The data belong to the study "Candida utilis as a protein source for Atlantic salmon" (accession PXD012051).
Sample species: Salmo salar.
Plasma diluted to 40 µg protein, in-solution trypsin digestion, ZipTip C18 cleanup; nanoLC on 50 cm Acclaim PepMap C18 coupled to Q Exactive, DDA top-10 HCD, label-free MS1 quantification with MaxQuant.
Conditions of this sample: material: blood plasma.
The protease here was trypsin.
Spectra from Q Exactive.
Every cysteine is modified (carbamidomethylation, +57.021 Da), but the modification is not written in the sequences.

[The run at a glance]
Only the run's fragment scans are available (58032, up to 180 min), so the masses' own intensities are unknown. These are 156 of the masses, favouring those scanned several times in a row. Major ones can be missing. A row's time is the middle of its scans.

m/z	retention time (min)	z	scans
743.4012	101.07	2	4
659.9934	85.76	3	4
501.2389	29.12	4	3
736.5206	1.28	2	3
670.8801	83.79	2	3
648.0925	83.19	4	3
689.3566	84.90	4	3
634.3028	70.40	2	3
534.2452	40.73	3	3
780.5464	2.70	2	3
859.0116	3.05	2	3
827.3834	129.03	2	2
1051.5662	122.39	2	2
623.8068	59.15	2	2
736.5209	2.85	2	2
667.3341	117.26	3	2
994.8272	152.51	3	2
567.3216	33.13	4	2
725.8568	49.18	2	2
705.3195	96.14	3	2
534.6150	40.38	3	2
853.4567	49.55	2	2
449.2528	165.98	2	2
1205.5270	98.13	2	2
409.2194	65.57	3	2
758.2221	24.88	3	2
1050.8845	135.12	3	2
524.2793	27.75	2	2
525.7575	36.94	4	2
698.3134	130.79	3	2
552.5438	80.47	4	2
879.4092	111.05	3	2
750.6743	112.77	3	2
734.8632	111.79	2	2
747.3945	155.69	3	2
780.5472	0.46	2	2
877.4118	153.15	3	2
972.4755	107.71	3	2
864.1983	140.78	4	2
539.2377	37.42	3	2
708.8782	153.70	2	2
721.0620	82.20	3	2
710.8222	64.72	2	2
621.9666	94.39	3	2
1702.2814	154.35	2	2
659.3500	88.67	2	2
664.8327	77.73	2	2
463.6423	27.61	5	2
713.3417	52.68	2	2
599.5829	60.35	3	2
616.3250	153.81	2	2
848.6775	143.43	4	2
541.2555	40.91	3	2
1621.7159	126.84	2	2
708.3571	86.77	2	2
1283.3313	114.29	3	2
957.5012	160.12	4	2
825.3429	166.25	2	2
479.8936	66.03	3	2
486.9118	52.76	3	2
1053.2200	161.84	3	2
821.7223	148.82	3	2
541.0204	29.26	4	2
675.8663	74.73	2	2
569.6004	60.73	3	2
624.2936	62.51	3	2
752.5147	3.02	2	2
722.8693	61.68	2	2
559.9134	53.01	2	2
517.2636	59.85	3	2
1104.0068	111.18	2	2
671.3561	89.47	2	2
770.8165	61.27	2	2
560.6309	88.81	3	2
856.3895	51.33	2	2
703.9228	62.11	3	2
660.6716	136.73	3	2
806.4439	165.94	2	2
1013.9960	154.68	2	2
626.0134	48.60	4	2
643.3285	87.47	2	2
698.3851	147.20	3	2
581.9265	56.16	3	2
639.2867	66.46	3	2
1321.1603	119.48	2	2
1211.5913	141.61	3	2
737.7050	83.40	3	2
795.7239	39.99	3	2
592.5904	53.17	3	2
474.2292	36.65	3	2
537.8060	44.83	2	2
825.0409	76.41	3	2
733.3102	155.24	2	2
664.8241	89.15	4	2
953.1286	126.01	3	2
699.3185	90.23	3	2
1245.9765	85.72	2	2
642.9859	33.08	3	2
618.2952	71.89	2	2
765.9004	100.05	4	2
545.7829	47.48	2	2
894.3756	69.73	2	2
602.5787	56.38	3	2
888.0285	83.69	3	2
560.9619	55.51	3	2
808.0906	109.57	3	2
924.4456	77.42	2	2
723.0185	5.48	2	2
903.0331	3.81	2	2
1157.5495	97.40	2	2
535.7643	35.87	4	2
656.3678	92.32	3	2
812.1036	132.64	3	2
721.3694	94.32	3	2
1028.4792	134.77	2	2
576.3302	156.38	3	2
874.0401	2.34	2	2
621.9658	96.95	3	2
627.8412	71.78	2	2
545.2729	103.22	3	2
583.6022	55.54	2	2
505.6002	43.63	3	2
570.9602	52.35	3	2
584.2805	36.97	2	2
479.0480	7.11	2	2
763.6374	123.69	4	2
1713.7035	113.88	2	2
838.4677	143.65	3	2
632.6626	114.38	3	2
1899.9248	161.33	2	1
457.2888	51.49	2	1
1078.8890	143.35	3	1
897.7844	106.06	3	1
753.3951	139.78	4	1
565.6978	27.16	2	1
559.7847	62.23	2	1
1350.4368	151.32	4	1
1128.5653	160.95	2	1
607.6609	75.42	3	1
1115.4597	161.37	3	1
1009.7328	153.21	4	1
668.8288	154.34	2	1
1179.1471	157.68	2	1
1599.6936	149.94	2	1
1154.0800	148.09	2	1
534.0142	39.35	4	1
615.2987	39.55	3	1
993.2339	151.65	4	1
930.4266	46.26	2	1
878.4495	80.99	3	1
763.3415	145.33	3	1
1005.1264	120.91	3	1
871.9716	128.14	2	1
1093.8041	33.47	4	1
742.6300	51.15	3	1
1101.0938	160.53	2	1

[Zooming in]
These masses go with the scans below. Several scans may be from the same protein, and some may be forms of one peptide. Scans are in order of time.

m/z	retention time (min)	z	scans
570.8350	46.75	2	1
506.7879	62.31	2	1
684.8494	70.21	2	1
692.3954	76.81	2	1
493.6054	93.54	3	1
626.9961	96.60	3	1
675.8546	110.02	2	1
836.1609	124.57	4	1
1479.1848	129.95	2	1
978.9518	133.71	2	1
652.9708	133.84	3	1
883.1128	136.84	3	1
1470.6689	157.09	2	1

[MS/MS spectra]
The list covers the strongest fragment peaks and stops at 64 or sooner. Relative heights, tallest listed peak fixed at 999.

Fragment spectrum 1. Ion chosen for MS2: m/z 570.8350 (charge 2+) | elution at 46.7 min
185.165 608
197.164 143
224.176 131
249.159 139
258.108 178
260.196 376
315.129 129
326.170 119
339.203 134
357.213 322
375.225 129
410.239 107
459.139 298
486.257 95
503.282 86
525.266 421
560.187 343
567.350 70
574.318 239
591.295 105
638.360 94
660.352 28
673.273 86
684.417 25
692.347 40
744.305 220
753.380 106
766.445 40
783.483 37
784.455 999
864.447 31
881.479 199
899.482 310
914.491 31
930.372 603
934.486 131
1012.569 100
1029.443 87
Proposed sequence: KLDPLAQDLK (99%)
Marked peaks:
185.165 608 ?
197.164 143 ?
224.176 131 b2-H2O
249.159 139 ?
258.108 178 ?
260.196 376 y2
315.129 129 internal AQD
326.170 119 internal LDP
339.203 134 b3-H2O
357.213 322 b3
375.225 129 y3
410.239 107 internal PLAQ
459.139 298 ?
486.257 95 y4-NH3
503.282 86 y4
525.266 421 internal PLAQD
560.187 343 ?
567.350 70 b5
574.318 239 y5
591.295 105 ?
638.360 94 ?
660.352 28 ?
673.273 86 ?
684.417 25 ?
692.347 40 ?
744.305 220 ?
753.380 106 ?
766.445 40 b7
783.483 37 ?
784.455 999 y7
864.447 31 b8-NH3
881.479 199 b8
899.482 310 y8
914.491 31 ?
930.372 603 ?
934.486 131 ?
1012.569 100 y9
1029.443 87 ?

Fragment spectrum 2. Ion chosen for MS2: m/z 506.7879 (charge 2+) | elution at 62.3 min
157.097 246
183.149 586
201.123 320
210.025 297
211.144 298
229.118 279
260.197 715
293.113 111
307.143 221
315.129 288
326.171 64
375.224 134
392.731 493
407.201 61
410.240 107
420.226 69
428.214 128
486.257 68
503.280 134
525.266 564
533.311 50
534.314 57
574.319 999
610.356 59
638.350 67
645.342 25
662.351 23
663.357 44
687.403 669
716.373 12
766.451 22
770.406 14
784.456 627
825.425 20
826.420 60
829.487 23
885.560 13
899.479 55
Compared with scan 1, the neutral mass is about 128.09 Da lighter. The peaks in common include scan 1's y2, y3, y4, y5, y7 and y8. Moved by the same mass: scan 1's b3 to 229.12 (b2 here), b7 to 638.35 (b6 here).
Proposed sequence: LDPLAQDLK (99%)
Marked peaks:
157.097 246 ?
183.149 586 internal PL-CO
201.123 320 a2
210.025 297 ?
211.144 298 internal PL
229.118 279 b2
260.197 715 y2
293.113 111 ?
307.143 221 ?
315.129 288 internal AQD
326.171 64 b3
375.224 134 y3
392.731 493 y7++
407.201 61 ?
410.240 107 internal PLAQ
420.226 69 ?
428.214 128 internal LAQD
486.257 68 y4-NH3
503.280 134 y4
525.266 564 internal PLAQD
533.311 50 ?
534.314 57 ?
574.319 999 y5
610.356 59 a6
638.350 67 b6
645.342 25 ?
662.351 23 ?
663.357 44 ?
687.403 669 y6
716.373 12 ?
766.451 22 y7-H2O
770.406 14 ?
784.456 627 y7
825.425 20 ?
826.420 60 ?
829.487 23 ?
885.560 13 ?
899.479 55 y8

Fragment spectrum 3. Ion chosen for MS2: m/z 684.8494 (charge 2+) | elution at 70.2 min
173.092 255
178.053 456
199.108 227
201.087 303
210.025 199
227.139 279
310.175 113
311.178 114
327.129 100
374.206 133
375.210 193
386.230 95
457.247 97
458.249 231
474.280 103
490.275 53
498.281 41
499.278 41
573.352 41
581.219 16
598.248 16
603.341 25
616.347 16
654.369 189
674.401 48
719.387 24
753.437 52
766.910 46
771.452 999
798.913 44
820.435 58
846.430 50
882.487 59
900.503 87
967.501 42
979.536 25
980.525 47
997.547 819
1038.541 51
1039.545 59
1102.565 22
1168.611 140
Proposed sequence: AEGNPEPTVLWR (99%)
Marked peaks:
173.092 255 a2
178.053 456 ?
199.108 227 internal PT
201.087 303 b2
210.025 199 ?
227.139 279 ?
310.175 113 ?
311.178 114 ?
327.129 100 ?
374.206 133 ?
375.210 193 ?
386.230 95 y6++
457.247 97 ?
458.249 231 ?
474.280 103 y3
490.275 53 y8-H2O++
498.281 41 ?
499.278 41 y8++
573.352 41 y4
581.219 16 b6-NH3
598.248 16 b6
603.341 25 ?
616.347 16 ?
654.369 189 ?
674.401 48 y5
719.387 24 ?
753.437 52 y6-H2O
766.910 46 ?
771.452 999 y6
798.913 44 ?
820.435 58 ?
846.430 50 ?
882.487 59 y7-H2O
900.503 87 y7
967.501 42 ?
979.536 25 y8-H2O
980.525 47 y8-NH3
997.547 819 y8
1038.541 51 ?
1039.545 59 ?
1102.565 22 ?
1168.611 140 y10

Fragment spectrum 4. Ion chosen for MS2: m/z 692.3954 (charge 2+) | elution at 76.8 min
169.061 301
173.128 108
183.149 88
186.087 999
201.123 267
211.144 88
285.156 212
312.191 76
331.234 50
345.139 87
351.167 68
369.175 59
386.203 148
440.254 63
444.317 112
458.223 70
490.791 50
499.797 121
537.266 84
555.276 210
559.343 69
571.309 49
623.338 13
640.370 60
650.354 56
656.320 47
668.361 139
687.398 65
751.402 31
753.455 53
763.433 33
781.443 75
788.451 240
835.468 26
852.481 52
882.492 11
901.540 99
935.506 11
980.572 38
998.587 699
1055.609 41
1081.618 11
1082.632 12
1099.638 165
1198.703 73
Proposed sequence: GQVTPLTQDLLAK (99%)
Marked peaks:
169.061 301 b2-NH3
173.128 108 ?
183.149 88 internal PL-CO
186.087 999 b2
201.123 267 y2-NH3
211.144 88 internal PL
285.156 212 b3
312.191 76 internal TPL
331.234 50 y3
345.139 87 internal TQD
351.167 68 ?
369.175 59 b4-NH3
386.203 148 b4
440.254 63 ?
444.317 112 y4
458.223 70 internal LTQD
490.791 50 y9-H2O++
499.797 121 y9++
537.266 84 ?
555.276 210 internal PLTQD
559.343 69 y5
571.309 49 ?
623.338 13 ?
640.370 60 ?
650.354 56 ?
656.320 47 ?
668.361 139 internal PLTQDL
687.398 65 y6
751.402 31 ?
753.455 53 ?
763.433 33 ?
781.443 75 ?
788.451 240 y7
835.468 26 ?
852.481 52 ?
882.492 11 ?
901.540 99 y8
935.506 11 ?
980.572 38 y9-H2O
998.587 699 y9
1055.609 41 ?
1081.618 11 y10-H2O
1082.632 12 ?
1099.638 165 y10
1198.703 73 y11

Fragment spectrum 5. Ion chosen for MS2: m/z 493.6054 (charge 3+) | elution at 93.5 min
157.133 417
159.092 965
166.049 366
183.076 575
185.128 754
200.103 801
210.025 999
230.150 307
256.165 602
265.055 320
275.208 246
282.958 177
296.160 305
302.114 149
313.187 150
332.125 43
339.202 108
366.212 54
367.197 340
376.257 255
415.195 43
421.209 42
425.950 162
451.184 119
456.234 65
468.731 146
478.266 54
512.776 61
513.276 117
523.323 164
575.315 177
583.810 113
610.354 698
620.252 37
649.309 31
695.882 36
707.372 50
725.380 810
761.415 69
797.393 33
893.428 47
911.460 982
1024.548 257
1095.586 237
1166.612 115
Proposed sequence: AQLAALWDSFTKK (99%)
Marked peaks:
157.133 417 internal LA-CO
159.092 965 immonium W
166.049 366 ?
183.076 575 b2-NH3
185.128 754 internal LA
200.103 801 b2
210.025 999 ?
230.150 307 internal TK
256.165 602 internal LAA
265.055 320 ?
275.208 246 y2
282.958 177 ?
296.160 305 b3-NH3
302.114 149 internal WD
313.187 150 b3
332.125 43 ?
339.202 108 ?
366.212 54 b4-H2O
367.197 340 b4-NH3
376.257 255 y3
415.195 43 internal LWD
421.209 42 ?
425.950 162 ?
451.184 119 internal DSFT
456.234 65 y7++
468.731 146 ?
478.266 54 ?
512.776 61 y8++
513.276 117 ?
523.323 164 y4
575.315 177 ?
583.810 113 y10++
610.354 698 y5
620.252 37 ?
649.309 31 ?
695.882 36 ?
707.372 50 y6-H2O
725.380 810 y6
761.415 69 ?
797.393 33 ?
893.428 47 ?
911.460 982 y7
1024.548 257 y8
1095.586 237 y9
1166.612 115 y10

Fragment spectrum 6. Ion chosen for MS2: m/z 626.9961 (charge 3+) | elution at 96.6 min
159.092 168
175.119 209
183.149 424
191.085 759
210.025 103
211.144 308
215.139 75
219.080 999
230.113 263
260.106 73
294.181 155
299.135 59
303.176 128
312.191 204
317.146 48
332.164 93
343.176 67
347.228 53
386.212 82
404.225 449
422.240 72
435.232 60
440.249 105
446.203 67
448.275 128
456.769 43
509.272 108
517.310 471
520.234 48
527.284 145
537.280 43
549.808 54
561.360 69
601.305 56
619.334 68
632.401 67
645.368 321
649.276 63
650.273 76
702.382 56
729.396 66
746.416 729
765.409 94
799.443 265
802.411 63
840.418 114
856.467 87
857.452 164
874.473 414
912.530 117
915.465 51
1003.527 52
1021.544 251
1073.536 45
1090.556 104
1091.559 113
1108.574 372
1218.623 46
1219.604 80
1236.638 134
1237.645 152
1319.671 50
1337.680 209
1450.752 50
Proposed sequence: SMIPLTQSFQTQLTQR (99%)
Marked peaks:
159.092 168 ?
175.119 209 y1
183.149 424 internal IP-CO
191.085 759 a2
210.025 103 ?
211.144 308 internal IP
215.139 75 internal LT
219.080 999 b2
230.113 263 internal TQ
260.106 73 ?
294.181 155 internal PLT-H2O
299.135 59 internal TQS-H2O
303.176 128 y2
312.191 204 internal PLT
317.146 48 internal TQS
332.164 93 b3
343.176 67 ?
347.228 53 ?
386.212 82 y3-H2O
404.225 449 y3
422.240 72 ?
435.232 60 ?
440.249 105 internal PLTQ
446.203 67 ?
448.275 128 ?
456.769 43 ?
509.272 108 ?
517.310 471 y4
520.234 48 ?
527.284 145 internal PLTQS
537.280 43 ?
549.808 54 ?
561.360 69 ?
601.305 56 ?
619.334 68 ?
632.401 67 ?
645.368 321 y5
649.276 63 ?
650.273 76 ?
702.382 56 ?
729.396 66 ?
746.416 729 y6
765.409 94 y13-H2O++
799.443 265 ?
802.411 63 ?
840.418 114 ?
856.467 87 y7-H2O
857.452 164 y7-NH3
874.473 414 y7
912.530 117 ?
915.465 51 ?
1003.527 52 y8-H2O
1021.544 251 y8
1073.536 45 ?
1090.556 104 y9-H2O
1091.559 113 y9-H2O isotope
1108.574 372 y9
1218.623 46 y10-H2O
1219.604 80 y10-NH3
1236.638 134 y10
1237.645 152 y10 isotope
1319.671 50 y11-H2O
1337.680 209 y11
1450.752 50 y12

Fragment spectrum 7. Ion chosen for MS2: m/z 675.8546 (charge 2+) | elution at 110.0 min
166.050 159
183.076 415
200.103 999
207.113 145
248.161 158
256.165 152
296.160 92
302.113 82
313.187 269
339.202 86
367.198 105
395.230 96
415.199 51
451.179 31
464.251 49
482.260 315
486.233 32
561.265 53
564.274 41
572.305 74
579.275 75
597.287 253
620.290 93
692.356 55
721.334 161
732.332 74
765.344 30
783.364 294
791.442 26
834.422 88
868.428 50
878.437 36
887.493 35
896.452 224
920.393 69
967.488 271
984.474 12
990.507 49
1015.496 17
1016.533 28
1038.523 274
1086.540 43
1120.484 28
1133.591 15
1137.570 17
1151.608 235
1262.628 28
Relative to scan 5, the neutral mass is about 128.10 Da lighter. Shared peaks include scan 5's b2 and b3. Shifted by that mass: scan 5's y3 to 248.16 (y2 here), y4 to 395.23 (y3 here), y5 to 482.26 (y4 here), y6 to 597.29 (y5 here), y7 to 783.36 (y6 here).
Proposed sequence: AQLAALWDSFTK (99%)
Marked peaks:
166.050 159 ?
183.076 415 b2-NH3
200.103 999 b2
207.113 145 ?
248.161 158 y2
256.165 152 internal LAA
296.160 92 b3-NH3
302.113 82 internal WD
313.187 269 b3
339.202 86 ?
367.198 105 b4-NH3
395.230 96 y3
415.199 51 internal LWD
451.179 31 internal DSFT
464.251 49 y4-H2O
482.260 315 y4
486.233 32 internal ALWD
561.265 53 ?
564.274 41 ?
572.305 74 ?
579.275 75 y5-H2O
597.287 253 y5
620.290 93 ?
692.356 55 ?
721.334 161 ?
732.332 74 ?
765.344 30 ?
783.364 294 y6
791.442 26 ?
834.422 88 ?
868.428 50 ?
878.437 36 y7-H2O
887.493 35 ?
896.452 224 y7
920.393 69 ?
967.488 271 y8
984.474 12 ?
990.507 49 ?
1015.496 17 ?
1016.533 28 ?
1038.523 274 y9
1086.540 43 ?
1120.484 28 ?
1133.591 15 y10-H2O
1137.570 17 ?
1151.608 235 y10
1262.628 28 ?
Apparently also in the isolation window: IVTGTGYVVFGVITTENEK (3+), giving y5 620.29, b7 692.36, y6 721.33, y7 834.42, y9 990.51, y10 1137.57

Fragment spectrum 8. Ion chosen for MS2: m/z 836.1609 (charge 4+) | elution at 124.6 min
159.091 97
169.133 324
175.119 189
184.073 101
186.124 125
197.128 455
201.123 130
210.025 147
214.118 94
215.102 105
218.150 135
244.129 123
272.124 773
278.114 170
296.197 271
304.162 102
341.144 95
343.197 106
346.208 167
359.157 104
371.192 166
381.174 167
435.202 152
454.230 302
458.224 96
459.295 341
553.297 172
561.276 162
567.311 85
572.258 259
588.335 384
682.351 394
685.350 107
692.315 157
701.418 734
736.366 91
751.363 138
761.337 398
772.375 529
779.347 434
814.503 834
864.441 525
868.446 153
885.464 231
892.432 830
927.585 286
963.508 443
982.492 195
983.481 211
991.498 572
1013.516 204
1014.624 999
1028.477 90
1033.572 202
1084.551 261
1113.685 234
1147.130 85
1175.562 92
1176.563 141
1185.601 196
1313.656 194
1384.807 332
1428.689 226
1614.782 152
Proposed sequence: RFEEMSIVPVVYNYWDQTAQIALHM[Oxidation]ER (20%); alternatively RFEEMSIVPVVYNYWDQTAQIALH[Oxidation]MER (15%)
The fragments leave the site open.
Marked peaks for the first candidate:
159.091 97 immonium W
169.133 324 ?
175.119 189 y1
184.073 101 ?
186.124 125 ?
197.128 455 ?
201.123 130 ?
210.025 147 ?
214.118 94 ?
215.102 105 ?
218.150 135 ?
244.129 123 ?
272.124 773 ?
278.114 170 ?
296.197 271 ?
304.162 102 y2
341.144 95 ?
343.197 106 ?
346.208 167 ?
359.157 104 ?
371.192 166 ?
381.174 167 ?
435.202 152 ?
454.230 302 ?
458.224 96 ?
459.295 341 ?
553.297 172 ?
561.276 162 ?
567.311 85 ?
572.258 259 ?
588.335 384 ?
682.351 394 ?
685.350 107 ?
692.315 157 ?
701.418 734 ?
736.366 91 ?
751.363 138 ?
761.337 398 ?
772.375 529 y6
779.347 434 ?
814.503 834 ?
864.441 525 b14++
868.446 153 y7-NH3
885.464 231 y7
892.432 830 ?
927.585 286 ?
963.508 443 ?
982.492 195 ?
983.481 211 ?
991.498 572 ?
1013.516 204 y8
1014.624 999 ?
1028.477 90 ?
1033.572 202 ?
1084.551 261 y9
1113.685 234 ?
1147.130 85 ?
1175.562 92 y19++
1176.563 141 ?
1185.601 196 y10
1313.656 194 y11
1384.807 332 ?
1428.689 226 y12
1614.782 152 y13

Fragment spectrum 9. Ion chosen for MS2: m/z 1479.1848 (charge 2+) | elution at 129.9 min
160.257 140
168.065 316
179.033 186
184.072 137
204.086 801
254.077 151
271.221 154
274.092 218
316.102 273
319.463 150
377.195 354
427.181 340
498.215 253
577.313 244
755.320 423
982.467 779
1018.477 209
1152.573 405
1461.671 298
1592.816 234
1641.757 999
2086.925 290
Proposed sequence: QSEVAQEVNTMVSESADAVNQYTVAMR (60%)
Marked peaks:
160.257 140 ?
168.065 316 ?
179.033 186 ?
184.072 137 ?
204.086 801 ?
254.077 151 ?
271.221 154 ?
274.092 218 ?
316.102 273 ?
319.463 150 ?
377.195 354 y3
427.181 340 b4-NH3
498.215 253 b5-NH3
577.313 244 y5
755.320 423 b7-NH3
982.467 779 y8
1018.477 209 ?
1152.573 405 y10
1461.671 298 ?
1592.816 234 ?
1641.757 999 y15
2086.925 290 y19

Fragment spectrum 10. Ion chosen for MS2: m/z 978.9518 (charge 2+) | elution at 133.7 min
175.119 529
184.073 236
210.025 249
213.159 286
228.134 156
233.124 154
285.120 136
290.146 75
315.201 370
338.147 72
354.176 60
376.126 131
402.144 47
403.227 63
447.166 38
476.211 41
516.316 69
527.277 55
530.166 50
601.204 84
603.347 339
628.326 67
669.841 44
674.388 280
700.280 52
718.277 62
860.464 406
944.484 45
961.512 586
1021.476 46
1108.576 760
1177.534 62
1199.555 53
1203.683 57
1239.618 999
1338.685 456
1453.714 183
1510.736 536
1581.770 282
Proposed sequence: ASGCAGDVMFTWASLLDR (99%)
Marked peaks:
175.119 529 y1
184.073 236 ?
210.025 249 ?
213.159 286 ?
228.134 156 ?
233.124 154 ?
285.120 136 ?
290.146 75 y2
315.201 370 ?
338.147 72 ?
354.176 60 ?
376.126 131 b4
402.144 47 ?
403.227 63 y3
447.166 38 b5
476.211 41 ?
516.316 69 y4
527.277 55 ?
530.166 50 ?
601.204 84 b7-H2O
603.347 339 y5
628.326 67 ?
669.841 44 y11++
674.388 280 y6
700.280 52 b8-H2O
718.277 62 b8
860.464 406 y7
944.484 45 y8-NH3
961.512 586 y8
1021.476 46 ?
1108.576 760 y9
1177.534 62 ?
1199.555 53 ?
1203.683 57 ?
1239.618 999 y10
1338.685 456 y11
1453.714 183 y12
1510.736 536 y13
1581.770 282 y14

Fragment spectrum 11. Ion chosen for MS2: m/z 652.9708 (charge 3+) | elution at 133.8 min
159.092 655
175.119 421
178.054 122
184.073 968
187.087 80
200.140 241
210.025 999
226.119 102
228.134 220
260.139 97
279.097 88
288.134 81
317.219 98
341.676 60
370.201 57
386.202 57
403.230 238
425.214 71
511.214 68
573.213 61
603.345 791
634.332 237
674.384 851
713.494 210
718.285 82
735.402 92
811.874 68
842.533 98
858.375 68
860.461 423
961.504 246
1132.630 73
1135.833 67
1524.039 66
Same neutral mass as scan 10, in a different charge state and at about the same time. Shared peaks include that scan's b8, y1, y3, y5, y6, y7 and y8.
Proposed sequence: ASGCAGDVMFTWASLLDR (90%)
Marked peaks:
159.092 655 immonium W
175.119 421 y1
178.054 122 ?
184.073 968 ?
187.087 80 ?
200.140 241 ?
210.025 999 ?
226.119 102 ?
228.134 220 ?
260.139 97 internal TW-CO
279.097 88 ?
288.134 81 internal TW
317.219 98 ?
341.676 60 ?
370.201 57 ?
386.202 57 y3-NH3
403.230 238 y3
425.214 71 ?
511.214 68 ?
573.213 61 ?
603.345 791 y5
634.332 237 ?
674.384 851 y6
713.494 210 ?
718.285 82 b8
735.402 92 ?
811.874 68 ?
842.533 98 ?
858.375 68 ?
860.461 423 y7
961.504 246 y8
1132.630 73 ?
1135.833 67 ?
1524.039 66 ?

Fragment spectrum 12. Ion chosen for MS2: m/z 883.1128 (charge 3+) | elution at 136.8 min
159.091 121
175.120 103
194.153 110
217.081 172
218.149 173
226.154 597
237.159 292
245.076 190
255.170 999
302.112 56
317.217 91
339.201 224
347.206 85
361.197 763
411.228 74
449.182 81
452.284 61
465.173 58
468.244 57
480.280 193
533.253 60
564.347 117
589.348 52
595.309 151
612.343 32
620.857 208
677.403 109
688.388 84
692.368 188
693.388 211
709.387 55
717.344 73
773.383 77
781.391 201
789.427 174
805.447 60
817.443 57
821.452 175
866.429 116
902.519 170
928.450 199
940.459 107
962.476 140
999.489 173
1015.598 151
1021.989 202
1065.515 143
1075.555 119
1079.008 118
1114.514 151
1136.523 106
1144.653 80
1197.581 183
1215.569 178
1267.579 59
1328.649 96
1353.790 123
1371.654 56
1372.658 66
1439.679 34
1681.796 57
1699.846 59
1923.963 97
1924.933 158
Proposed sequence: none found

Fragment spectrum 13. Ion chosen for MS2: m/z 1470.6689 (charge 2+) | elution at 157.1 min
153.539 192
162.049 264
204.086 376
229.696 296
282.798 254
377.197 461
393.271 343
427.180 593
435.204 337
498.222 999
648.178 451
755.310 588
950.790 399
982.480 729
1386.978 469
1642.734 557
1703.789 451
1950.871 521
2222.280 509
Proposed sequence: [Gln->pyro-Glu]-QSEVAQEVNTMVSESADAVNQYTVAMR (60%)
Marked peaks:
153.539 192 ?
162.049 264 ?
204.086 376 ?
229.696 296 ?
282.798 254 ?
377.197 461 y3
393.271 343 ?
427.180 593 b4
435.204 337 ?
498.222 999 b5
648.178 451 ?
755.310 588 b7
950.790 399 ?
982.480 729 y8
1386.978 469 ?
1642.734 557 ?
1703.789 451 ?
1950.871 521 ?
2222.280 509 ?

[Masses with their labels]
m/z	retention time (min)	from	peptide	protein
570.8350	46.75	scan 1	KLDPLAQDLK	APOA4
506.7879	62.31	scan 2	LDPLAQDLK	APOA4
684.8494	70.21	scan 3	AEGNPEPTVLWR	Vascular cell adhesion protein 1 isoform X1 (A0A1S3QXK6)
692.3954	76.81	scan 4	GQVTPLTQDLLAK	APOA4
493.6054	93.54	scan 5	AQLAALWDSFTKK	APOA4
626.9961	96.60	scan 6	SMIPLTQSFQTQLTQR	APOA4
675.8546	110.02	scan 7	AQLAALWDSFTK	APOA4
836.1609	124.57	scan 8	RFEEMSIVPVVYNYWDQTAQIALHM[Oxidation]ER (only a guess)	-
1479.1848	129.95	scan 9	QSEVAQEVNTMVSESADAVNQYTVAMR (uncertain)	APOA4, if the peptide is right
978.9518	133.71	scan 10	ASGCAGDVMFTWASLLDR	Vascular cell adhesion protein 1 isoform X1 (A0A1S3QXK6)
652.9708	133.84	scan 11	ASGCAGDVMFTWASLLDR	Vascular cell adhesion protein 1 isoform X1 (A0A1S3QXK6)
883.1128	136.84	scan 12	unlabelled	-
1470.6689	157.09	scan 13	[Gln->pyro-Glu]-QSEVAQEVNTMVSESADAVNQYTVAMR (uncertain)	APOA4, if the peptide is right

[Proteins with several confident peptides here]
- Scans 1, 2, 4, 5, 6 and 7: 6 peptides of Apolipoprotein A-IV (APOA4, B5XCQ3). These scans cover residues 83-95, 199-214 and 231-253 of its 255 residues. Scans 9 and 13 may belong here too.
- Scans 3, 10 and 11: 2 peptides of Vascular cell adhesion protein 1 isoform X1 (LOC106598299, A0A1S3QXK6). These scans cover residues 73-90 and 265-276 of its 646 residues.